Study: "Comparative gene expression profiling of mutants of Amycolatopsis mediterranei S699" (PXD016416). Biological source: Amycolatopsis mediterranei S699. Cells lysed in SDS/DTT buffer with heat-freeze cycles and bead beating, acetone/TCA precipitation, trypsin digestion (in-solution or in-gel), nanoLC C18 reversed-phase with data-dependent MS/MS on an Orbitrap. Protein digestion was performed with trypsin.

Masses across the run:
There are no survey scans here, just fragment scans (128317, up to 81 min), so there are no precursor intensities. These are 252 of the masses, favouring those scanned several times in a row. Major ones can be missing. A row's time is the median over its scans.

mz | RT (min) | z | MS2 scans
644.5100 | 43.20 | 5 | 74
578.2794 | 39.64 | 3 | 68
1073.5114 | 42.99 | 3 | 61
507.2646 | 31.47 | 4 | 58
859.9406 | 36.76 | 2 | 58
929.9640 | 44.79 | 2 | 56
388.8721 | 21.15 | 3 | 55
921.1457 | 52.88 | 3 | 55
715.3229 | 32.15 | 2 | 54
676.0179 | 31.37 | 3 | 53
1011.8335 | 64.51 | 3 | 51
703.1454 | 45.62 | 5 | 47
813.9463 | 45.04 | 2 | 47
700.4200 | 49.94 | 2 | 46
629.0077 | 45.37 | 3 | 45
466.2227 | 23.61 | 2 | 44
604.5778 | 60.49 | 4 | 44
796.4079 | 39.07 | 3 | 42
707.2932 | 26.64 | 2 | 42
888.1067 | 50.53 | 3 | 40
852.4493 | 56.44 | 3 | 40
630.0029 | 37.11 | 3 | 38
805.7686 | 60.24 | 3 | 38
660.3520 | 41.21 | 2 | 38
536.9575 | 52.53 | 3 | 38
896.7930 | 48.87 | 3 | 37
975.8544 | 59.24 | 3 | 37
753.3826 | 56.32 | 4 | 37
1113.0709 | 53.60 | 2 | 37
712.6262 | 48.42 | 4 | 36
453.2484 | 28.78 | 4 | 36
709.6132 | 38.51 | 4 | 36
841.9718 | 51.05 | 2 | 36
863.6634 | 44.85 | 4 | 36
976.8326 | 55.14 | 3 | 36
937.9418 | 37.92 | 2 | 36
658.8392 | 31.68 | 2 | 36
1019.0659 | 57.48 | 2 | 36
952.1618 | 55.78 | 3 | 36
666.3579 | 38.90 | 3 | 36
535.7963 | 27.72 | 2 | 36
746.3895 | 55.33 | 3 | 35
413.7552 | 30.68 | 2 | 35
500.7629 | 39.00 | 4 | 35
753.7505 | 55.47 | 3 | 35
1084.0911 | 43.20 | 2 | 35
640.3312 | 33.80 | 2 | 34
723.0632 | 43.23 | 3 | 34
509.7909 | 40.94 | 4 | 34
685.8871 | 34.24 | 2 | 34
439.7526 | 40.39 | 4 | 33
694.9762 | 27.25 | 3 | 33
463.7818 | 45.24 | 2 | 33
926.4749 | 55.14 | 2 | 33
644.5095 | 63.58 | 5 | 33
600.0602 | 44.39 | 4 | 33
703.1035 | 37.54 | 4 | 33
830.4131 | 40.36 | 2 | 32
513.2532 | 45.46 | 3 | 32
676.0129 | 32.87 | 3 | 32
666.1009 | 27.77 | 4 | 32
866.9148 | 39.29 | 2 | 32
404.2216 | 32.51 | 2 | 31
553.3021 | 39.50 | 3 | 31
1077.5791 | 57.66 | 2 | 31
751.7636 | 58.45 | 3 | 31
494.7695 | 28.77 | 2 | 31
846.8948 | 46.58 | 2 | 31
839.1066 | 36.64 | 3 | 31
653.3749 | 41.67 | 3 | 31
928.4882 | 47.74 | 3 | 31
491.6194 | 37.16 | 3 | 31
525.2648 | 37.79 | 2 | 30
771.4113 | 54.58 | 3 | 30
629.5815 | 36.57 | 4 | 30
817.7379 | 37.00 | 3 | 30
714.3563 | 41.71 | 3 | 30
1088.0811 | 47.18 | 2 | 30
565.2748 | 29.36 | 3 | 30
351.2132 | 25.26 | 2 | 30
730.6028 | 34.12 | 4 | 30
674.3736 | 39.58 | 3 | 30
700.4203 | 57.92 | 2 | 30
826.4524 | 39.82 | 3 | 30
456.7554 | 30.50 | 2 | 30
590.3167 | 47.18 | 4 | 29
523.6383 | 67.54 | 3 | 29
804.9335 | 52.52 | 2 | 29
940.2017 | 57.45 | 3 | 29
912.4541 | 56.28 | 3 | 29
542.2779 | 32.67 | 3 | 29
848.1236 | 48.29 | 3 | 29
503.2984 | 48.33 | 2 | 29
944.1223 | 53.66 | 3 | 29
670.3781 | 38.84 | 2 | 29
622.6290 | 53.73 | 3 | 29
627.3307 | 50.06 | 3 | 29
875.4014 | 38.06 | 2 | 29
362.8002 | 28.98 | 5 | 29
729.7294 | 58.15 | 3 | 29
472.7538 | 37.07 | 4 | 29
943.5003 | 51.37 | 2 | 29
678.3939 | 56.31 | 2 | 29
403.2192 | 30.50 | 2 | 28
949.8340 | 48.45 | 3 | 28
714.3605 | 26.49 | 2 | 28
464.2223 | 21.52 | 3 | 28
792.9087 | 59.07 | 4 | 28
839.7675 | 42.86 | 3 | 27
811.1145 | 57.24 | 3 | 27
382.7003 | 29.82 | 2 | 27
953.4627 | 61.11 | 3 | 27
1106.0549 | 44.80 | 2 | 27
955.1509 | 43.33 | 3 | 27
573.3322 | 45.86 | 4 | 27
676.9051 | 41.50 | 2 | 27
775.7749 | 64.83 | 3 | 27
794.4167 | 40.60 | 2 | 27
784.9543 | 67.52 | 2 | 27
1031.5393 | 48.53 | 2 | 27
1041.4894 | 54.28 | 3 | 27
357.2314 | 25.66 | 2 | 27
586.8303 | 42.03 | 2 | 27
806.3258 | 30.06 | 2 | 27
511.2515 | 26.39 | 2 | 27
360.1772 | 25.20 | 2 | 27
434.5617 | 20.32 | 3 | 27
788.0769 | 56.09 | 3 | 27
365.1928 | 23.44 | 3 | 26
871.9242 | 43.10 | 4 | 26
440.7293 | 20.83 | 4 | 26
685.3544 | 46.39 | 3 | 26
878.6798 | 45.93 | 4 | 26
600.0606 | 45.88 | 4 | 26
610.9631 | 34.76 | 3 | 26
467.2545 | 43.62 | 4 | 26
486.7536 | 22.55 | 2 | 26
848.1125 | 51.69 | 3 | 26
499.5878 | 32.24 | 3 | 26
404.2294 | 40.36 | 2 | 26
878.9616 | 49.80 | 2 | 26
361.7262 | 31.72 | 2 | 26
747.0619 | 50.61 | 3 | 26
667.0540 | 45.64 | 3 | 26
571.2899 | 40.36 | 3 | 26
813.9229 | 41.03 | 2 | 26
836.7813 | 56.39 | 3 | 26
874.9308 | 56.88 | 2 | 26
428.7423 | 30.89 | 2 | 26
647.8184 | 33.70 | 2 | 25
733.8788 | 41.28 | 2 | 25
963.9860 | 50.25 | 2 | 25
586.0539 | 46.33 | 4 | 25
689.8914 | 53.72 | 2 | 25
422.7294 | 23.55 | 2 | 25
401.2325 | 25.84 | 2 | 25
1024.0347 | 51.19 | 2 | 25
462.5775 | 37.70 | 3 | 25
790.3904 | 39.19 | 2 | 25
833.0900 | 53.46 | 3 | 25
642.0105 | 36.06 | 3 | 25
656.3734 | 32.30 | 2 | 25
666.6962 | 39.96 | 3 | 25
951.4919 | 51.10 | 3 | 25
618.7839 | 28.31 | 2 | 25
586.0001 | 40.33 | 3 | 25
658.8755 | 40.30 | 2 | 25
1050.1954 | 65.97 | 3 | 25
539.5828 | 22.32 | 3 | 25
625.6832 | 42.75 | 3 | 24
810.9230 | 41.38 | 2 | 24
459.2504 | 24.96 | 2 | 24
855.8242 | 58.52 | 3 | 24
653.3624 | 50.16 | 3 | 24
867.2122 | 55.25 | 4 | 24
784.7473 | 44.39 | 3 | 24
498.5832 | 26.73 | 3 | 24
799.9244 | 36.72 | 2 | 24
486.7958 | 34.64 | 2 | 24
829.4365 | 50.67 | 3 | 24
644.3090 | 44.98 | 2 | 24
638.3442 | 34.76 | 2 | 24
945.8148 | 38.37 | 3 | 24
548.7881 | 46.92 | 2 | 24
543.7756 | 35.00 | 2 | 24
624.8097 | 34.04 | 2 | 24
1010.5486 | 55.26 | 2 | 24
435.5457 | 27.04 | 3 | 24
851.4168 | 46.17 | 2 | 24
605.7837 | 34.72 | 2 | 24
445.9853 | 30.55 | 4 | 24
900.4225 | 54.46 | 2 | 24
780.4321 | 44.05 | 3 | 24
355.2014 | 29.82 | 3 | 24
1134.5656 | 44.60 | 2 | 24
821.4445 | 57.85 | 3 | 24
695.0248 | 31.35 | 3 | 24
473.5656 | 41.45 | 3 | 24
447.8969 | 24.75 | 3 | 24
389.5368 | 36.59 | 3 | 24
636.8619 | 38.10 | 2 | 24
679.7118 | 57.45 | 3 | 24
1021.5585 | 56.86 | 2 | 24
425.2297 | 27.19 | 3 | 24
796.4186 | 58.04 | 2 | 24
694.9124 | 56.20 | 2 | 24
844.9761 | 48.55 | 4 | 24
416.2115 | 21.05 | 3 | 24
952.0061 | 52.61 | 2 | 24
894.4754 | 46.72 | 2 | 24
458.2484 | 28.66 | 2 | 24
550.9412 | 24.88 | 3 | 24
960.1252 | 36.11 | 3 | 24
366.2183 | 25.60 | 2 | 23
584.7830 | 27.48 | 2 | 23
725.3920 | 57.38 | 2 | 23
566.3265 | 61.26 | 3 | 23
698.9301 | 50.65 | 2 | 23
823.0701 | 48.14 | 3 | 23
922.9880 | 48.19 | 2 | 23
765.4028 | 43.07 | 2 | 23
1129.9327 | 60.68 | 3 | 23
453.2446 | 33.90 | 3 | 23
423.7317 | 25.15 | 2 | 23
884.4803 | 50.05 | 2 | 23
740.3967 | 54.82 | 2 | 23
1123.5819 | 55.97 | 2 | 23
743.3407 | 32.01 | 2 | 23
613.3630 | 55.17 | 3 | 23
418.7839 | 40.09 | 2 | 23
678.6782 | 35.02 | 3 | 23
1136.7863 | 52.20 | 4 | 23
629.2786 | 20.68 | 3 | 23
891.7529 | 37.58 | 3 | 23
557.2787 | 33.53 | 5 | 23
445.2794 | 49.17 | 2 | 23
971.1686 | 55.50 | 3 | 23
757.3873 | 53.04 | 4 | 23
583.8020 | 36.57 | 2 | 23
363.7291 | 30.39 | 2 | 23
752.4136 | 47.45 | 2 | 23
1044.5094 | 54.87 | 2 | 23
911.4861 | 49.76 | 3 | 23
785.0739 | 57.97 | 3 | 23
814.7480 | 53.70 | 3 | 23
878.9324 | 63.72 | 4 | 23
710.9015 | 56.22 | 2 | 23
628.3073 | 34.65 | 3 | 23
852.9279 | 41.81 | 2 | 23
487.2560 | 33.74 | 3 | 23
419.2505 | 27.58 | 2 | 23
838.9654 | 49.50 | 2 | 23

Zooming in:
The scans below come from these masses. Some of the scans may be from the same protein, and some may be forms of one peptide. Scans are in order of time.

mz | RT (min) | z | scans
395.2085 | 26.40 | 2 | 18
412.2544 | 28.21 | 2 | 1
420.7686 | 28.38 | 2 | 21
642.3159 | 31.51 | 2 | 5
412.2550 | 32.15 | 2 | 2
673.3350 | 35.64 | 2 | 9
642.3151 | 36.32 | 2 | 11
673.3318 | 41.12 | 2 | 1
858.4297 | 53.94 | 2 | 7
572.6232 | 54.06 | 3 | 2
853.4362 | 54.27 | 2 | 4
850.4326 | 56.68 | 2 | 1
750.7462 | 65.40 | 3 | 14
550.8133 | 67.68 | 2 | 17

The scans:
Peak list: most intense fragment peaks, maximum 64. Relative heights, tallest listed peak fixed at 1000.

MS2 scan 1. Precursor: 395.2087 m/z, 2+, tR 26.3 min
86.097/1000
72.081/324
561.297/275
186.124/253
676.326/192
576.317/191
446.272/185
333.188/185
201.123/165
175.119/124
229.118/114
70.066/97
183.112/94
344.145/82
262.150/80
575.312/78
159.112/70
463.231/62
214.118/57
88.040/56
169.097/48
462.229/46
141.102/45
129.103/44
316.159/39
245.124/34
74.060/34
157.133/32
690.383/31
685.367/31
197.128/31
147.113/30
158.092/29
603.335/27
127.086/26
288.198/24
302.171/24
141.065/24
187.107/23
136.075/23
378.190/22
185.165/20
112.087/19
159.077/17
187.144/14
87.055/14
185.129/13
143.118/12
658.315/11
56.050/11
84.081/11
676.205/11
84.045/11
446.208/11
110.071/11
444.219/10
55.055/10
Sequence: LDDLASR
Conf.: secure, 99%
Source protein: PA containing protein (RAM_04395, A0A9R0U696)
Fragment assignments:
86.097/1000 (immonium L/I)
72.081/324 (?)
561.297/275 (y5)
186.124/253 (?)
676.326/192 (y6)
576.317/191 (?)
446.272/185 (y4)
333.188/185 (y3)
201.123/165 (a2)
175.119/124 (y1)
229.118/114 (b2)
70.066/97 (?)
183.112/94 (?)
344.145/82 (b3)
262.150/80 (y2)
575.312/78 (?)
159.112/70 (?)
463.231/62 (?)
214.118/57 (?)
88.040/56 (immonium D)
169.097/48 (?)
462.229/46 (?)
141.102/45 (?)
129.103/44 (?)
316.159/39 (y3-17)
245.124/34 (y2-17)
74.060/34 (?)
157.133/32 (internal-LA-28)
690.383/31 (?)
685.367/31 (?)
197.128/31 (?)
147.113/30 (?)
158.092/29 (y1-17)
603.335/27 (?)
127.086/26 (?)
288.198/24 (?)
302.171/24 (?)
141.065/24 (internal-AS-18)
187.107/23 (?)
136.075/23 (?)
378.190/22 (?)
185.165/20 (?)
112.087/19 (immonium R-17)
159.077/17 (internal-AS)
187.144/14 (?)
87.055/14 (?)
185.129/13 (internal-LA)
143.118/12 (?)
658.315/11 (y6-18)
56.050/11 (?)
84.081/11 (?)
676.205/11 (?)
84.045/11 (?)
446.208/11 (?)
110.071/11 (?)
444.219/10 (?)
55.055/10 (?)

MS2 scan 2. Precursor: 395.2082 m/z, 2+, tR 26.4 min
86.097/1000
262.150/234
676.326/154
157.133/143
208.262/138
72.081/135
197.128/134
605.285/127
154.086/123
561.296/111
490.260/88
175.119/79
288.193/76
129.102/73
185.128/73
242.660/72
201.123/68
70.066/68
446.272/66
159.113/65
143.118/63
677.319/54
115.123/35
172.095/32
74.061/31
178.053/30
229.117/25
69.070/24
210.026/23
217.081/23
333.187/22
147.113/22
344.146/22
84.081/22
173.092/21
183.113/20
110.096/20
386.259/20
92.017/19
Same precursor as scan 1 and at about the same time. The peaks in common include that scan's b2, b3, y1, y2, y3, y4, y5 and y6.
Sequence: LDDLASR
Conf.: probable, 95%
Source protein: PA containing protein (RAM_04395, A0A9R0U696)
Fragment assignments:
86.097/1000 (immonium L/I)
262.150/234 (y2)
676.326/154 (y6)
157.133/143 (internal-LA-28)
208.262/138 (?)
72.081/135 (?)
197.128/134 (?)
605.285/127 (?)
154.086/123 (?)
561.296/111 (y5)
490.260/88 (?)
175.119/79 (y1)
288.193/76 (?)
129.102/73 (?)
185.128/73 (internal-LA)
242.660/72 (?)
201.123/68 (a2)
70.066/68 (?)
446.272/66 (y4)
159.113/65 (?)
143.118/63 (?)
677.319/54 (?)
115.123/35 (?)
172.095/32 (?)
74.061/31 (?)
178.053/30 (?)
229.117/25 (b2)
69.070/24 (?)
210.026/23 (?)
217.081/23 (?)
333.187/22 (y3)
147.113/22 (?)
344.146/22 (b3)
84.081/22 (?)
173.092/21 (?)
183.113/20 (?)
110.096/20 (?)
386.259/20 (?)
92.017/19 (?)

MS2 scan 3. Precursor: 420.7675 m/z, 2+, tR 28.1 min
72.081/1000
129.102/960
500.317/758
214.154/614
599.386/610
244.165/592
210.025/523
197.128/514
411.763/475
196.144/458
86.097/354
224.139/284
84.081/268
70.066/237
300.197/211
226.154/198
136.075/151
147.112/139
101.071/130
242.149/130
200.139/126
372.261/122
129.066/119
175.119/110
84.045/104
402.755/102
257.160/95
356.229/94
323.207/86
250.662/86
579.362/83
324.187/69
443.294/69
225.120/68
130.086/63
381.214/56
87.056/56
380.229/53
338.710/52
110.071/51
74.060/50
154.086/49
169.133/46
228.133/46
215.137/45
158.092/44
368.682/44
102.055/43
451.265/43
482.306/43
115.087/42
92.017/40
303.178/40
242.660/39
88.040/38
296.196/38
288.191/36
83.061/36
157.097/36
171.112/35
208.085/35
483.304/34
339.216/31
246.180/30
Sequence: QIVGAKPK
Conf.: secure, 99%
Source protein: Thioredoxin (RAM_47965, A0A9R0ULG7)
Fragment assignments:
72.081/1000 (immonium V)
129.102/960 (y1-18)
500.317/758 (y5)
214.154/614 (a2)
599.386/610 (y6)
244.165/592 (y2)
210.025/523 (?)
197.128/514 (?)
411.763/475 (precursor-18^2)
196.144/458 (?)
86.097/354 (immonium L/I)
224.139/284 (b2-18)
84.081/268 (immonium K-17)
70.066/237 (immonium P)
300.197/211 (y6^2)
226.154/198 (y2-18)
136.075/151 (?)
147.112/139 (y1)
101.071/130 (a1)
242.149/130 (b2)
200.139/126 (internal-AK)
372.261/122 (y3)
129.066/119 (internal-GA)
175.119/110 (?)
84.045/104 (immonium Q-17)
402.755/102 (?)
257.160/95 (internal-GAK)
356.229/94 (internal-VGAK)
323.207/86 (b3-18)
250.662/86 (y5^2)
579.362/83 (b6-18)
324.187/69 (b3-17)
443.294/69 (y4)
225.120/68 (b2-17)
130.086/63 (y1-17)
381.214/56 (b4-17)
87.056/56 (?)
380.229/53 (b4-18)
338.710/52 (b7-18^2)
110.071/51 (?)
74.060/50 (?)
154.086/49 (?)
169.133/46 (?)
228.133/46 (internal-VGA)
215.137/45 (?)
158.092/44 (?)
368.682/44 (?)
102.055/43 (?)
451.265/43 (b5-18)
482.306/43 (?)
115.087/42 (?)
92.017/40 (?)
303.178/40 (?)
242.660/39 (?)
88.040/38 (?)
296.196/38 (?)
288.191/36 (?)
83.061/36 (?)
157.097/36 (internal-VG)
171.112/35 (?)
208.085/35 (?)
483.304/34 (?)
339.216/31 (?)
246.180/30 (?)

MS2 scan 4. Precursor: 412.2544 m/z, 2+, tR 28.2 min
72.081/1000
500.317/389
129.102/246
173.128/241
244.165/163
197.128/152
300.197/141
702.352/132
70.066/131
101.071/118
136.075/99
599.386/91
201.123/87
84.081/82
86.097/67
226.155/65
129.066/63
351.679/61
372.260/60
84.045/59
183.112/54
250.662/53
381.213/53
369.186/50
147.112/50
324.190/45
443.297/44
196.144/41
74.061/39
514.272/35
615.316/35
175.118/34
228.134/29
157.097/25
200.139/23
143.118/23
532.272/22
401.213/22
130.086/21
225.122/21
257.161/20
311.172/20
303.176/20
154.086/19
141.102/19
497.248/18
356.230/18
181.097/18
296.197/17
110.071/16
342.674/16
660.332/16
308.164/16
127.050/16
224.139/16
Against scan 3, the neutral mass is about 17.03 Da lighter. The peaks in common include scan 3's y1, y2, y3, y4, y5, y5^2, y6 and y6^2. Shifted by that mass: that scan's b2 to 225.122.
Sequence: (-17.03)-QIVGAKPK
Conf.: secure, 99%
Source protein: Thioredoxin (RAM_47965, A0A9R0ULG7)
Fragment assignments:
72.081/1000 (immonium V)
500.317/389 (y5)
129.102/246 (y1-18)
173.128/241 (?)
244.165/163 (y2)
197.128/152 (a2)
300.197/141 (y6^2)
702.352/132 (?)
70.066/131 (immonium P)
101.071/118 (immonium Q)
136.075/99 (?)
599.386/91 (y6)
201.123/87 (?)
84.081/82 (immonium K-17)
86.097/67 (immonium L/I)
226.155/65 (y2-18)
129.066/63 (internal-GA)
351.679/61 (?)
372.260/60 (y3)
84.045/59 (a1)
183.112/54 (?)
250.662/53 (y5^2)
381.213/53 (b4)
369.186/50 (?)
147.112/50 (y1)
324.190/45 (b3)
443.297/44 (y4)
196.144/41 (?)
74.061/39 (?)
514.272/35 (?)
615.316/35 (?)
175.118/34 (?)
228.134/29 (internal-VGA)
157.097/25 (internal-VG)
200.139/23 (internal-AK)
143.118/23 (?)
532.272/22 (?)
401.213/22 (?)
130.086/21 (y1-17)
225.122/21 (b2)
257.161/20 (internal-GAK)
311.172/20 (?)
303.176/20 (?)
154.086/19 (?)
141.102/19 (?)
497.248/18 (?)
356.230/18 (internal-VGAK)
181.097/18 (?)
296.197/17 (a3)
110.071/16 (?)
342.674/16 (?)
660.332/16 (?)
308.164/16 (?)
127.050/16 (?)
224.139/16 (?)

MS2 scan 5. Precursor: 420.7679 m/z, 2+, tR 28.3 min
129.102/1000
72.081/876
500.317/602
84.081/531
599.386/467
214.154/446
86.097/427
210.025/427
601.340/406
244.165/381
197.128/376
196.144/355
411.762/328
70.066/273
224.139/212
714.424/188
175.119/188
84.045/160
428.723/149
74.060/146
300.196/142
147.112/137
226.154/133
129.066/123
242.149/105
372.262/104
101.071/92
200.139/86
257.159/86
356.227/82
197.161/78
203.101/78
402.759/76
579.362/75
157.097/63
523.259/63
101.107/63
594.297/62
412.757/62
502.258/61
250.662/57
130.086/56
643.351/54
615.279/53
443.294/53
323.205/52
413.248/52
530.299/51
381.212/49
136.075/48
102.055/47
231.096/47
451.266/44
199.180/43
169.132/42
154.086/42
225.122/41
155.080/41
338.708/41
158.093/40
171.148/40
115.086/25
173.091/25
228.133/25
The same precursor as scan 3 and at about the same time. Shared peaks include that scan's y1, y2, y3, y4, y5, y5^2, y6 and y6^2.
Sequence: QIVGAKPK
Conf.: secure, 99%
Source protein: Thioredoxin (RAM_47965, A0A9R0ULG7)
Fragment assignments:
129.102/1000 (y1-18)
72.081/876 (immonium V)
500.317/602 (y5)
84.081/531 (immonium K-17)
599.386/467 (y6)
214.154/446 (a2)
86.097/427 (immonium L/I)
210.025/427 (?)
601.340/406 (?)
244.165/381 (y2)
197.128/376 (?)
196.144/355 (?)
411.762/328 (precursor-18^2)
70.066/273 (immonium P)
224.139/212 (b2-18)
714.424/188 (?)
175.119/188 (?)
84.045/160 (immonium Q-17)
428.723/149 (?)
74.060/146 (?)
300.196/142 (y6^2)
147.112/137 (y1)
226.154/133 (y2-18)
129.066/123 (internal-GA)
242.149/105 (b2)
372.262/104 (y3)
101.071/92 (a1)
200.139/86 (internal-AK)
257.159/86 (internal-GAK)
356.227/82 (internal-VGAK)
197.161/78 (?)
203.101/78 (?)
402.759/76 (?)
579.362/75 (b6-18)
157.097/63 (internal-VG)
523.259/63 (?)
101.107/63 (immonium K)
594.297/62 (?)
412.757/62 (?)
502.258/61 (?)
250.662/57 (y5^2)
130.086/56 (y1-17)
643.351/54 (?)
615.279/53 (?)
443.294/53 (y4)
323.205/52 (b3-18)
413.248/52 (?)
530.299/51 (?)
381.212/49 (b4-17)
136.075/48 (?)
102.055/47 (?)
231.096/47 (?)
451.266/44 (b5-18)
199.180/43 (?)
169.132/42 (?)
154.086/42 (?)
225.122/41 (b2-17)
155.080/41 (?)
338.708/41 (b7-18^2)
158.093/40 (?)
171.148/40 (?)
115.086/25 (?)
173.091/25 (?)
228.133/25 (internal-VGA)

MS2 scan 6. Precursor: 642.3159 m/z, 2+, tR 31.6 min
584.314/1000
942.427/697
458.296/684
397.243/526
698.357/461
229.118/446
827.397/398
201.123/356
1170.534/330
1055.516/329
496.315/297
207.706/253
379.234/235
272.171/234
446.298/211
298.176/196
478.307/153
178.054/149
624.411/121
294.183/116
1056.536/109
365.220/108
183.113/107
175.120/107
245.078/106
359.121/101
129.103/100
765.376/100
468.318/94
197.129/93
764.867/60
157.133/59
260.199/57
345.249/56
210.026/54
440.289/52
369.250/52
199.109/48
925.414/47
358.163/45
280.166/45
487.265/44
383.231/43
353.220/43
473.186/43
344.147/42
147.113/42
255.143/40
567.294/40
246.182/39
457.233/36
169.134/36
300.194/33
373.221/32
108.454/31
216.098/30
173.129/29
Sequence: IDIDENPNTPR
Conf.: secure, 99%
Source protein: Thioredoxin (RAM_47965, A0A9R0ULG7)
Fragment assignments:
584.314/1000 (y5)
942.427/697 (y8)
458.296/684 (?)
397.243/526 (?)
698.357/461 (y6)
229.118/446 (b2)
827.397/398 (y7)
201.123/356 (a2)
1170.534/330 (y10)
1055.516/329 (y9)
496.315/297 (?)
207.706/253 (?)
379.234/235 (?)
272.171/234 (y2)
446.298/211 (?)
298.176/196 (?)
478.307/153 (?)
178.054/149 (?)
624.411/121 (?)
294.183/116 (?)
1056.536/109 (?)
365.220/108 (?)
183.113/107 (?)
175.120/107 (y1)
245.078/106 (internal-DE)
359.121/101 (internal-DEN)
129.103/100 (?)
765.376/100 (?)
468.318/94 (?)
197.129/93 (?)
764.867/60 (?)
157.133/59 (?)
260.199/57 (?)
345.249/56 (?)
210.026/54 (?)
440.289/52 (?)
369.250/52 (?)
199.109/48 (internal-TP)
925.414/47 (y8-17)
358.163/45 (internal-IDE)
280.166/45 (?)
487.265/44 (y4)
383.231/43 (?)
353.220/43 (?)
473.186/43 (internal-DIDE)
344.147/42 (internal-DID)
147.113/42 (?)
255.143/40 (y2-17)
567.294/40 (y5-17)
246.182/39 (?)
457.233/36 (b4)
169.134/36 (?)
300.194/33 (?)
373.221/32 (y3)
108.454/31 (?)
216.098/30 (internal-NT)
173.129/29 (?)

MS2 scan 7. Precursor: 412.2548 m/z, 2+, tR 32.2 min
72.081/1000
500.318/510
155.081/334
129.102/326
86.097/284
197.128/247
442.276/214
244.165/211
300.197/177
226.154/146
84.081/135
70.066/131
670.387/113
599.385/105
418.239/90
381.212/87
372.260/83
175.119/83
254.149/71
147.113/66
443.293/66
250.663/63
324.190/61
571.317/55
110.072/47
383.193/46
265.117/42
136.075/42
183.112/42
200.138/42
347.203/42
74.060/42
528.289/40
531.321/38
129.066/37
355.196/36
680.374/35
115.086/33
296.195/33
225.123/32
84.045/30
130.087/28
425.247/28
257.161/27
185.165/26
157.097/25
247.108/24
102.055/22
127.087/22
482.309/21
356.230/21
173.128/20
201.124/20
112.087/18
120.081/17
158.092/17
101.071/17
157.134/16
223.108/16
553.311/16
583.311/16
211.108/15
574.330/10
Same precursor as scan 4, but 4 min later. Shared peaks include scan 4's y1, y2, y3, y4, y5, y5^2, y6 and y6^2.
Sequence: (-17.03)-QIVGAKPK
Conf.: secure, 99%
Source protein: Thioredoxin (RAM_47965, A0A9R0ULG7)
Fragment assignments:
72.081/1000 (immonium V)
500.318/510 (y5)
155.081/334 (?)
129.102/326 (y1-18)
86.097/284 (immonium L/I)
197.128/247 (a2)
442.276/214 (?)
244.165/211 (y2)
300.197/177 (y6^2)
226.154/146 (y2-18)
84.081/135 (immonium K-17)
70.066/131 (immonium P)
670.387/113 (?)
599.385/105 (y6)
418.239/90 (?)
381.212/87 (b4)
372.260/83 (y3)
175.119/83 (?)
254.149/71 (?)
147.113/66 (y1)
443.293/66 (y4)
250.663/63 (y5^2)
324.190/61 (b3)
571.317/55 (?)
110.072/47 (?)
383.193/46 (?)
265.117/42 (?)
136.075/42 (?)
183.112/42 (?)
200.138/42 (internal-AK)
347.203/42 (?)
74.060/42 (?)
528.289/40 (?)
531.321/38 (?)
129.066/37 (internal-GA)
355.196/36 (?)
680.374/35 (?)
115.086/33 (?)
296.195/33 (a3)
225.123/32 (b2)
84.045/30 (a1)
130.087/28 (y1-17)
425.247/28 (?)
257.161/27 (internal-GAK)
185.165/26 (?)
157.097/25 (internal-VG)
247.108/24 (?)
102.055/22 (?)
127.087/22 (?)
482.309/21 (?)
356.230/21 (internal-VGAK)
173.128/20 (?)
201.124/20 (?)
112.087/18 (?)
120.081/17 (?)
158.092/17 (?)
101.071/17 (immonium Q)
157.134/16 (?)
223.108/16 (?)
553.311/16 (?)
583.311/16 (?)
211.108/15 (?)
574.330/10 (?)

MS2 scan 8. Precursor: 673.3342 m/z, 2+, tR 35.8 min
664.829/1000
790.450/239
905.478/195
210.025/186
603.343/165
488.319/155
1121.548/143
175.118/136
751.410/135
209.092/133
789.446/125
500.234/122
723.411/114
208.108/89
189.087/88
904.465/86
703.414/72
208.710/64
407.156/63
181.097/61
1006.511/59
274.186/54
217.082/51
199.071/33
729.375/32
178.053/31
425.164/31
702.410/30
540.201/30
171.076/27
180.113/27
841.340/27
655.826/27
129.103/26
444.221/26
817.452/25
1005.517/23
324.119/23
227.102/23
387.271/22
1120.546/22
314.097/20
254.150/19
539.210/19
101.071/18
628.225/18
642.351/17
Sequence: QPDTDSVDTLVR
Conf.: secure, 99%
Source protein: PA containing protein (RAM_04395, A0A9R0U696)
Fragment assignments:
664.829/1000 (?)
790.450/239 (?)
905.478/195 (?)
210.025/186 (?)
603.343/165 (y5)
488.319/155 (y4)
1121.548/143 (?)
175.118/136 (y1)
751.410/135 (?)
209.092/133 (b2-17)
789.446/125 (y7)
500.234/122 (?)
723.411/114 (?)
208.108/89 (b2-18)
189.087/88 (internal-DT-28)
904.465/86 (y8)
703.414/72 (?)
208.710/64 (?)
407.156/63 (?)
181.097/61 (?)
1006.511/59 (?)
274.186/54 (y2)
217.082/51 (internal-DT)
199.071/33 (internal-DT-18)
729.375/32 (?)
178.053/31 (?)
425.164/31 (b4-17)
702.410/30 (y6)
540.201/30 (?)
171.076/27 (?)
180.113/27 (?)
841.340/27 (?)
655.826/27 (?)
129.103/26 (?)
444.221/26 (y8-17^2)
817.452/25 (?)
1005.517/23 (y9)
324.119/23 (b3-17)
227.102/23 (?)
387.271/22 (y3)
1120.546/22 (y10)
314.097/20 (?)
254.150/19 (?)
539.210/19 (b5-18)
101.071/18 (a1)
628.225/18 (?)
642.351/17 (?)

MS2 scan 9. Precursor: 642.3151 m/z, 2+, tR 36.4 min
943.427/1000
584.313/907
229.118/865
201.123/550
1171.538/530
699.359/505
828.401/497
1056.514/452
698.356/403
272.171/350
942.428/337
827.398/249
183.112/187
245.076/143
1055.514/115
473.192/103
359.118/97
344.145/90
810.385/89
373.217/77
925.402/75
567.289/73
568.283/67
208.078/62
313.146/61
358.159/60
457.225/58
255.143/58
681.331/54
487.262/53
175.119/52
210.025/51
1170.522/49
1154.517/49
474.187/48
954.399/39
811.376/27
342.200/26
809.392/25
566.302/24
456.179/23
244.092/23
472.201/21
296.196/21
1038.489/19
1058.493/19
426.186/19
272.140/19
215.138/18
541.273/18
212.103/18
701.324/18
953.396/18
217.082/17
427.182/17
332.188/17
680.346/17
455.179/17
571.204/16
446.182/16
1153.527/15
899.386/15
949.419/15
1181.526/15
The same precursor as scan 6, but 5 min later. Recurring here: scan 6's y2, y3, y4, y5, y6, y7, y8 and y9.
Sequence: IDIDENPNTPR
Conf.: secure, 99%
Source protein: Thioredoxin (RAM_47965, A0A9R0ULG7)
Fragment assignments:
943.427/1000 (?)
584.313/907 (y5)
229.118/865 (b2)
201.123/550 (a2)
1171.538/530 (?)
699.359/505 (?)
828.401/497 (?)
1056.514/452 (?)
698.356/403 (y6)
272.171/350 (y2)
942.428/337 (y8)
827.398/249 (y7)
183.112/187 (?)
245.076/143 (internal-DE)
1055.514/115 (y9)
473.192/103 (?)
359.118/97 (internal-DEN)
344.145/90 (internal-DID)
810.385/89 (?)
373.217/77 (y3)
925.402/75 (y8-17)
567.289/73 (y5-17)
568.283/67 (?)
208.078/62 (?)
313.146/61 (?)
358.159/60 (internal-IDE)
457.225/58 (b4)
255.143/58 (y2-17)
681.331/54 (y6-17)
487.262/53 (y4)
175.119/52 (y1)
210.025/51 (?)
1170.522/49 (?)
1154.517/49 (?)
474.187/48 (?)
954.399/39 (?)
811.376/27 (?)
342.200/26 (b3)
809.392/25 (y7-18)
566.302/24 (y5-18)
456.179/23 (?)
244.092/23 (internal-EN)
472.201/21 (internal-IDEN)
296.196/21 (?)
1038.489/19 (y9-17)
1058.493/19 (?)
426.186/19 (?)
272.140/19 (?)
215.138/18 (?)
541.273/18 (?)
212.103/18 (internal-NP)
701.324/18 (?)
953.396/18 (?)
217.082/17 (internal-DE-28)
427.182/17 (?)
332.188/17 (?)
680.346/17 (y6-18)
455.179/17 (?)
571.204/16 (?)
446.182/16 (?)
1153.527/15 (?)
899.386/15 (?)
949.419/15 (?)
1181.526/15 (?)

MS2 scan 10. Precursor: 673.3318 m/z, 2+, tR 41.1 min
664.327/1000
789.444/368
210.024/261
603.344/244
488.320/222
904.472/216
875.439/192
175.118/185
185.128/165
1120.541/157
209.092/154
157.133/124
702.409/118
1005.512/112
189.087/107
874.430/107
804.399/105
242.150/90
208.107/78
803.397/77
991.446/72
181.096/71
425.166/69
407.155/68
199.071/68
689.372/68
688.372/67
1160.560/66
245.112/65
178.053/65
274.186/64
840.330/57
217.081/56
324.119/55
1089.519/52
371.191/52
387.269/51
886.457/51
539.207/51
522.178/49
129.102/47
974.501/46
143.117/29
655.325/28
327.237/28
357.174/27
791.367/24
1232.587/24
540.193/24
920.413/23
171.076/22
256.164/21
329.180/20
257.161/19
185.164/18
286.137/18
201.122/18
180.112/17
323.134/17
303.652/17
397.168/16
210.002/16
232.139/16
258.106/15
The same precursor as scan 8, but 5 min later. Recurring here: scan 8's y3, y4, y5, y6, y7, y8, y9 and y10.
Sequence: QPDTDSVDTLVR
Conf.: secure, 99%
Source protein: PA containing protein (RAM_04395, A0A9R0U696)
Fragment assignments:
664.327/1000 (precursor-18^2)
789.444/368 (y7)
210.024/261 (?)
603.344/244 (y5)
488.320/222 (y4)
904.472/216 (y8)
875.439/192 (?)
175.118/185 (y1)
185.128/165 (?)
1120.541/157 (y10)
209.092/154 (b2-17)
157.133/124 (?)
702.409/118 (y6)
1005.512/112 (y9)
189.087/107 (internal-DT-28)
874.430/107 (?)
804.399/105 (?)
242.150/90 (?)
208.107/78 (b2-18)
803.397/77 (?)
991.446/72 (?)
181.096/71 (?)
425.166/69 (b4-17)
407.155/68 (?)
199.071/68 (internal-DT-18)
689.372/68 (?)
688.372/67 (?)
1160.560/66 (?)
245.112/65 (?)
178.053/65 (?)
274.186/64 (y2)
840.330/57 (b8-18)
217.081/56 (internal-DT)
324.119/55 (b3-17)
1089.519/52 (?)
371.191/52 (?)
387.269/51 (y3)
886.457/51 (y8-18)
539.207/51 (b5-18)
522.178/49 (?)
129.102/47 (?)
974.501/46 (?)
143.117/29 (?)
655.325/28 (?)
327.237/28 (?)
357.174/27 (?)
791.367/24 (?)
1232.587/24 (?)
540.193/24 (b5-17)
920.413/23 (?)
171.076/22 (?)
256.164/21 (?)
329.180/20 (?)
257.161/19 (y2-17)
185.164/18 (?)
286.137/18 (?)
201.122/18 (?)
180.112/17 (?)
323.134/17 (b3-18)
303.652/17 (?)
397.168/16 (?)
210.002/16 (?)
232.139/16 (?)
258.106/15 (?)

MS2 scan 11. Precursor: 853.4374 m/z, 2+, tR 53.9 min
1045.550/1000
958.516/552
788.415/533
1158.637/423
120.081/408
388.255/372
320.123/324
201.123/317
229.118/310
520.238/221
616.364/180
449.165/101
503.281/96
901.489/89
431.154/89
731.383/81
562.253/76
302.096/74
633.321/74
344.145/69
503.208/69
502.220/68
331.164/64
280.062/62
Sequence: VEDGFLSGIGDLDGALK
Conf.: secure, 99%
Source protein: PA containing protein (RAM_04395, A0A9R0U696)
Fragment assignments:
1045.550/1000 (y11)
958.516/552 (y10)
788.415/533 (y8)
1158.637/423 (y12)
120.081/408 (immonium F)
388.255/372 (y4)
320.123/324 (internal-DGF)
201.123/317 (a2)
229.118/310 (b2)
520.238/221 (?)
616.364/180 (y6)
449.165/101 (internal-EDGF)
503.281/96 (y5)
901.489/89 (y9)
431.154/89 (?)
731.383/81 (y7)
562.253/76 (?)
302.096/74 (internal-EDG)
633.321/74 (?)
344.145/69 (b3)
503.208/69 (?)
502.220/68 (?)
331.164/64 (?)
280.062/62 (?)

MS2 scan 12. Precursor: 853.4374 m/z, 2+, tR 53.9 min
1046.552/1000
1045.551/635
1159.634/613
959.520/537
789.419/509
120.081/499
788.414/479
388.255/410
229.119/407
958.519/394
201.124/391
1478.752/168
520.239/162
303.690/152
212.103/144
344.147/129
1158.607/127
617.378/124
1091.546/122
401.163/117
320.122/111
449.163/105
The same precursor as scan 11 and at about the same time. Recurring here: scan 11's b2, b3, y4, y8, y10 and y11.
Sequence: VEDGFLSGIGDLDGALK
Conf.: probable, 90%
Source protein: PA containing protein (RAM_04395, A0A9R0U696)
Fragment assignments:
1046.552/1000 (?)
1045.551/635 (y11)
1159.634/613 (?)
959.520/537 (?)
789.419/509 (?)
120.081/499 (immonium F)
788.414/479 (y8)
388.255/410 (y4)
229.119/407 (b2)
958.519/394 (y10)
201.124/391 (a2)
1478.752/168 (?)
520.239/162 (?)
303.690/152 (?)
212.103/144 (?)
344.147/129 (b3)
1158.607/127 (?)
617.378/124 (?)
1091.546/122 (?)
401.163/117 (b4)
320.122/111 (internal-DGF)
449.163/105 (?)

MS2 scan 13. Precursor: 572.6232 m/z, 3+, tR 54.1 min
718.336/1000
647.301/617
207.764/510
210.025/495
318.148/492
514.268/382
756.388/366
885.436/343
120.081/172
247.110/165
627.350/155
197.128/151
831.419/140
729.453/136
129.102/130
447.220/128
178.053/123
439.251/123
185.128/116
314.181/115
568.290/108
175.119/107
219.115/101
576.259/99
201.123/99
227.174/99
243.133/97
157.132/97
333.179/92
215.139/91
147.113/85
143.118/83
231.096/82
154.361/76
Sequence: M(+15.99)VAPVLEEIAAENGEK
Conf.: secure, 99%
Source protein: Thioredoxin (RAM_47965, A0A9R0ULG7)
Fragment assignments:
718.336/1000 (y7)
647.301/617 (y6)
207.764/510 (?)
210.025/495 (?)
318.148/492 (b3)
514.268/382 (b5)
756.388/366 (b7)
885.436/343 (b8)
120.081/172 (?)
247.110/165 (b2)
627.350/155 (b6)
197.128/151 (internal-PV)
831.419/140 (y8)
729.453/136 (?)
129.102/130 (y1-18)
447.220/128 (y4)
178.053/123 (?)
439.251/123 (internal-PVLE)
185.128/116 (internal-IA)
314.181/115 (?)
568.290/108 (?)
175.119/107 (?)
219.115/101 (a2)
576.259/99 (y5)
201.123/99 (?)
227.174/99 (?)
243.133/97 (internal-LE)
157.132/97 (internal-IA-28)
333.179/92 (y3)
215.139/91 (internal-LE-28)
147.113/85 (y1)
143.118/83 (?)
231.096/82 (?)
154.361/76 (?)

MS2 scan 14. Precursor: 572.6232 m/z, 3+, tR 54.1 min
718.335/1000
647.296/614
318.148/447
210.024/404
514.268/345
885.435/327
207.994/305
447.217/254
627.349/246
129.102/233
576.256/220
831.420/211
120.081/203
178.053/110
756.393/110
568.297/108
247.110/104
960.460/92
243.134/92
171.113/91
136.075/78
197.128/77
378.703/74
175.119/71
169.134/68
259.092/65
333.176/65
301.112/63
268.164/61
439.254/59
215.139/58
Same precursor as scan 13 and at about the same time. The peaks in common include scan 13's b7, b8, y3, y4, y5, y6, y7 and y8.
Sequence: M(+15.99)VAPVLEEIAAENGEK
Conf.: secure, 99%
Source protein: Thioredoxin (RAM_47965, A0A9R0ULG7)
Fragment assignments:
718.335/1000 (y7)
647.296/614 (y6)
318.148/447 (b3)
210.024/404 (?)
514.268/345 (b5)
885.435/327 (b8)
207.994/305 (?)
447.217/254 (y4)
627.349/246 (b6)
129.102/233 (y1-18)
576.256/220 (y5)
831.420/211 (y8)
120.081/203 (?)
178.053/110 (?)
756.393/110 (b7)
568.297/108 (internal-PVLEE)
247.110/104 (b2)
960.460/92 (y9)
243.134/92 (internal-LE)
171.113/91 (internal-VA)
136.075/78 (?)
197.128/77 (internal-PV)
378.703/74 (?)
175.119/71 (?)
169.134/68 (internal-PV-28)
259.092/65 (internal-EE)
333.176/65 (y3)
301.112/63 (internal-ENG)
268.164/61 (internal-VAP)
439.254/59 (internal-PVLE)
215.139/58 (internal-LE-28)

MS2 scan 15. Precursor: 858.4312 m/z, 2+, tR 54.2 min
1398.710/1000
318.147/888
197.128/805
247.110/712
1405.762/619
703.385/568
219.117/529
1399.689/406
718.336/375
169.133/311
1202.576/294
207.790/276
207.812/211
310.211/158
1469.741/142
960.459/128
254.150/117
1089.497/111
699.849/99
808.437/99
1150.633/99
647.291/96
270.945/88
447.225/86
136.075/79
Same neutral mass as scan 13, at another charge and at about the same time. Shared peaks include that scan's b2, b3, y4, y6 and y7.
Sequence: M(+15.99)VAPVLEEIAAENGEK
Conf.: secure, 99%
Source protein: Thioredoxin (RAM_47965, A0A9R0ULG7)
Fragment assignments:
1398.710/1000 (y13)
318.147/888 (b3)
197.128/805 (internal-PV)
247.110/712 (b2)
1405.762/619 (?)
703.385/568 (?)
219.117/529 (a2)
1399.689/406 (?)
718.336/375 (y7)
169.133/311 (internal-PV-28)
1202.576/294 (y11)
207.790/276 (?)
207.812/211 (?)
310.211/158 (internal-PVL)
1469.741/142 (y14)
960.459/128 (y9)
254.150/117 (b3-64)
1089.497/111 (y10)
699.849/99 (y13^2)
808.437/99 (?)
1150.633/99 (?)
647.291/96 (y6)
270.945/88 (?)
447.225/86 (y4)
136.075/79 (?)

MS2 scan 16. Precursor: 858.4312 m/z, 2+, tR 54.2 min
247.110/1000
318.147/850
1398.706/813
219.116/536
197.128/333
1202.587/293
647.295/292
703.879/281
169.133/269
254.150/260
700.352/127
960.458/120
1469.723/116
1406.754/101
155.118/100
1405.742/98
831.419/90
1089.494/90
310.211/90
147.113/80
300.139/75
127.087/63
Same precursor as scan 15 and at about the same time. Shared peaks include that scan's b2, b3, y6, y9, y10, y11 and y13.
Sequence: M(+15.99)VAPVLEEIAAENGEK
Conf.: secure, 99%
Source protein: Thioredoxin (RAM_47965, A0A9R0ULG7)
Fragment assignments:
247.110/1000 (b2)
318.147/850 (b3)
1398.706/813 (y13)
219.116/536 (a2)
197.128/333 (internal-PV)
1202.587/293 (y11)
647.295/292 (y6)
703.879/281 (?)
169.133/269 (internal-PV-28)
254.150/260 (b3-64)
700.352/127 (?)
960.458/120 (y9)
1469.723/116 (?)
1406.754/101 (?)
155.118/100 (?)
1405.742/98 (?)
831.419/90 (y8)
1089.494/90 (y10)
310.211/90 (internal-PVL)
147.113/80 (y1)
300.139/75 (b3-18)
127.087/63 (?)

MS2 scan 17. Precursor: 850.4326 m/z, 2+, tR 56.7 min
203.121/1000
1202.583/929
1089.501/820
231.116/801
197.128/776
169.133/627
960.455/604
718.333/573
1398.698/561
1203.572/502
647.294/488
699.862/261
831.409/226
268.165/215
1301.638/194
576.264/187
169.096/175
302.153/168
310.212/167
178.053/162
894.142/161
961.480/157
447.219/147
Compared with scan 13, the neutral mass is about 16.00 Da lighter. The peaks in common include that scan's y4, y5, y6, y7 and y8. Shifted by that mass: that scan's b2 to 231.116, b3 to 302.153.
Sequence: MVAPVLEEIAAENGEK
Conf.: secure, 99%
Source protein: Thioredoxin (RAM_47965, A0A9R0ULG7)
Fragment assignments:
203.121/1000 (a2)
1202.583/929 (y11)
1089.501/820 (y10)
231.116/801 (b2)
197.128/776 (internal-PV)
169.133/627 (internal-PV-28)
960.455/604 (y9)
718.333/573 (y7)
1398.698/561 (y13)
1203.572/502 (?)
647.294/488 (y6)
699.862/261 (y13^2)
831.409/226 (y8)
268.165/215 (internal-VAP)
1301.638/194 (y12)
576.264/187 (y5)
169.096/175 (internal-AP)
302.153/168 (b3)
310.212/167 (internal-PVL)
178.053/162 (?)
894.142/161 (?)
961.480/157 (?)
447.219/147 (y4)

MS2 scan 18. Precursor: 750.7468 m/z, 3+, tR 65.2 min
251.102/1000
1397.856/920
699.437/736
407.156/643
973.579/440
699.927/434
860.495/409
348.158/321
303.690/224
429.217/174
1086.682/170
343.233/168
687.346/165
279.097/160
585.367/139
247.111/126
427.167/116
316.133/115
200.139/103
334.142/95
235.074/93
Sequence: DYQVM(+15.99)SIPTLILFQGGKPVK
Conf.: probable, 90%
Source protein: Thioredoxin (RAM_47965, A0A9R0ULG7)
Fragment assignments:
251.102/1000 (a2)
1397.856/920 (y13)
699.437/736 (y13^2)
407.156/643 (b3)
973.579/440 (y9)
699.927/434 (?)
860.495/409 (y8)
348.158/321 (internal-M(+15.99)SI)
303.690/224 (?)
429.217/174 (?)
1086.682/170 (?)
343.233/168 (y3)
687.346/165 (?)
279.097/160 (b2)
585.367/139 (y6)
247.111/126 (internal-VM(+15.99))
427.167/116 (?)
316.133/115 (internal-VM(+15.99)S-18)
200.139/103 (?)
334.142/95 (internal-VM(+15.99)S)
235.074/93 (internal-M(+15.99)S)

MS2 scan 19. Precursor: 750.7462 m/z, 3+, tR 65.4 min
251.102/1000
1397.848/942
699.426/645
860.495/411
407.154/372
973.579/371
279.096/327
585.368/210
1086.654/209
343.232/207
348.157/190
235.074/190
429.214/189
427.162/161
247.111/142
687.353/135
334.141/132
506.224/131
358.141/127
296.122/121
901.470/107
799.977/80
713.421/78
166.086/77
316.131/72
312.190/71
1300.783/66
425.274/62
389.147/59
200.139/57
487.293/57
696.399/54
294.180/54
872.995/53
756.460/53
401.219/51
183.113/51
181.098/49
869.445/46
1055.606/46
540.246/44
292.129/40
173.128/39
Same precursor as scan 18 and at about the same time. Recurring here: scan 18's b2, b3, y3, y6, y8, y9, y13 and y13^2.
Sequence: DYQVM(+15.99)SIPTLILFQGGKPVK
Conf.: secure, 99%
Source protein: Thioredoxin (RAM_47965, A0A9R0ULG7)
Fragment assignments:
251.102/1000 (a2)
1397.848/942 (y13)
699.426/645 (y13^2)
860.495/411 (y8)
407.154/372 (b3)
973.579/371 (y9)
279.096/327 (b2)
585.368/210 (y6)
1086.654/209 (y10)
343.232/207 (y3)
348.157/190 (internal-M(+15.99)SI)
235.074/190 (internal-M(+15.99)S)
429.214/189 (?)
427.162/161 (?)
247.111/142 (internal-VM(+15.99))
687.353/135 (?)
334.141/132 (internal-VM(+15.99)S)
506.224/131 (b4)
358.141/127 (?)
296.122/121 (?)
901.470/107 (?)
799.977/80 (?)
713.421/78 (y7)
166.086/77 (?)
316.131/72 (internal-VM(+15.99)S-18)
312.190/71 (internal-IPT)
1300.783/66 (y12)
425.274/62 (internal-IPTL)
389.147/59 (b3-18)
200.139/57 (?)
487.293/57 (y9^2)
696.399/54 (y7-17)
294.180/54 (internal-IPT-18)
872.995/53 (y16^2)
756.460/53 (?)
401.219/51 (?)
183.113/51 (?)
181.098/49 (?)
869.445/46 (?)
1055.606/46 (?)
540.246/44 (?)
292.129/40 (internal-YQ)
173.128/39 (?)

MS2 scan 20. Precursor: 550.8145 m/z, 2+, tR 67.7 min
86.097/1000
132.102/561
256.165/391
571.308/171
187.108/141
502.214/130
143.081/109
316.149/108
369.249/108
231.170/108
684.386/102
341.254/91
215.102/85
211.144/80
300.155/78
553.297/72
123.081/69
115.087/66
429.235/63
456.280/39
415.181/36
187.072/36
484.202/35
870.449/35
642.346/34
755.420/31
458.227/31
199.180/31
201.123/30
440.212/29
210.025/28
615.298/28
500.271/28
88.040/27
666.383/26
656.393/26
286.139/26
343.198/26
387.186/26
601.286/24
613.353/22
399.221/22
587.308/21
Sequence: AALLSDLADVL
Conf.: secure, 99%
Source protein: Thioredoxin (RAM_47965, A0A9R0ULG7)
Fragment assignments:
86.097/1000 (immonium L/I)
132.102/561 (y1)
256.165/391 (b3)
571.308/171 (b6)
187.108/141 (internal-DV-28)
502.214/130 (?)
143.081/109 (b2)
316.149/108 (internal-LSD)
369.249/108 (b4)
231.170/108 (y2)
684.386/102 (b7)
341.254/91 (a4)
215.102/85 (internal-DV)
211.144/80 (?)
300.155/78 (internal-DLA)
553.297/72 (b6-18)
123.081/69 (?)
115.087/66 (a2)
429.235/63 (internal-LLSD)
456.280/39 (b5)
415.181/36 (internal-DLAD)
187.072/36 (internal-AD)
484.202/35 (?)
870.449/35 (b9)
642.346/34 (?)
755.420/31 (?)
458.227/31 (?)
199.180/31 (?)
201.123/30 (internal-LS)
440.212/29 (?)
210.025/28 (?)
615.298/28 (?)
500.271/28 (?)
88.040/27 (immonium D)
666.383/26 (b7-18)
656.393/26 (a7)
286.139/26 (internal-ADV)
343.198/26 (?)
387.186/26 (internal-SDLA)
601.286/24 (?)
613.353/22 (?)
399.221/22 (y4-18)
587.308/21 (?)

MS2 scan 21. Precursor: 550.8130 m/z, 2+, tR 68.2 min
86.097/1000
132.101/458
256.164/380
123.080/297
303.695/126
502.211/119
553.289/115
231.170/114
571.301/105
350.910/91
The same precursor as scan 20. Recurring here: that scan's b3, b6, y1 and y2.
Sequence: AALLSDLADVL
Conf.: probable, 90%
Source protein: Thioredoxin (RAM_47965, A0A9R0ULG7)
Fragment assignments:
86.097/1000 (immonium L/I)
132.101/458 (y1)
256.164/380 (b3)
123.080/297 (?)
303.695/126 (?)
502.211/119 (?)
553.289/115 (b6-18)
231.170/114 (y2)
571.301/105 (b6)
350.910/91 (?)

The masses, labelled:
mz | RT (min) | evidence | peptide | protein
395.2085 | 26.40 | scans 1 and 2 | LDDLASR | PA containing protein (A0A9R0U696)
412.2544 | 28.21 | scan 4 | (-17.03)-QIVGAKPK | Thioredoxin (A0A9R0ULG7)
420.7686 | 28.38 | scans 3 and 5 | QIVGAKPK | Thioredoxin (A0A9R0ULG7)
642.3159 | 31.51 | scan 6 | IDIDENPNTPR | Thioredoxin (A0A9R0ULG7)
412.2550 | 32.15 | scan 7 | (-17.03)-QIVGAKPK | Thioredoxin (A0A9R0ULG7)
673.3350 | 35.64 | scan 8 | QPDTDSVDTLVR | PA containing protein (A0A9R0U696)
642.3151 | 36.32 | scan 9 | IDIDENPNTPR | Thioredoxin (A0A9R0ULG7)
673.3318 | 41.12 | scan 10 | QPDTDSVDTLVR | PA containing protein (A0A9R0U696)
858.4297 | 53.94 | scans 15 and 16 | M(+15.99)VAPVLEEIAAENGEK | Thioredoxin (A0A9R0ULG7)
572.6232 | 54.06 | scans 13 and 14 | M(+15.99)VAPVLEEIAAENGEK | Thioredoxin (A0A9R0ULG7)
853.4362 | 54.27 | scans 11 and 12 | VEDGFLSGIGDLDGALK | PA containing protein (A0A9R0U696)
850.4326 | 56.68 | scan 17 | MVAPVLEEIAAENGEK | Thioredoxin (A0A9R0ULG7)
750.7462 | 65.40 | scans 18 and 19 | DYQVM(+15.99)SIPTLILFQGGKPVK | Thioredoxin (A0A9R0ULG7)
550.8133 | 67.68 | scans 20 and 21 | AALLSDLADVL | Thioredoxin (A0A9R0ULG7)

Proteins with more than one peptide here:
- Scans 1, 2, 8, 10, 11 and 12: 3 peptides of PA containing protein (RAM_04395, A0A9R0U696). These scans cover residues 251-257, 261-277 and 290-301 of its 374 residues.
- Scans 3, 4, 5, 6, 7, 9, 13, 14, 15, 16, 17, 18, 19, 20 and 21: 5 peptides of Thioredoxin (RAM_47965, A0A9R0ULG7). These scans cover residues 37-52 and 58-107 of its 107 residues.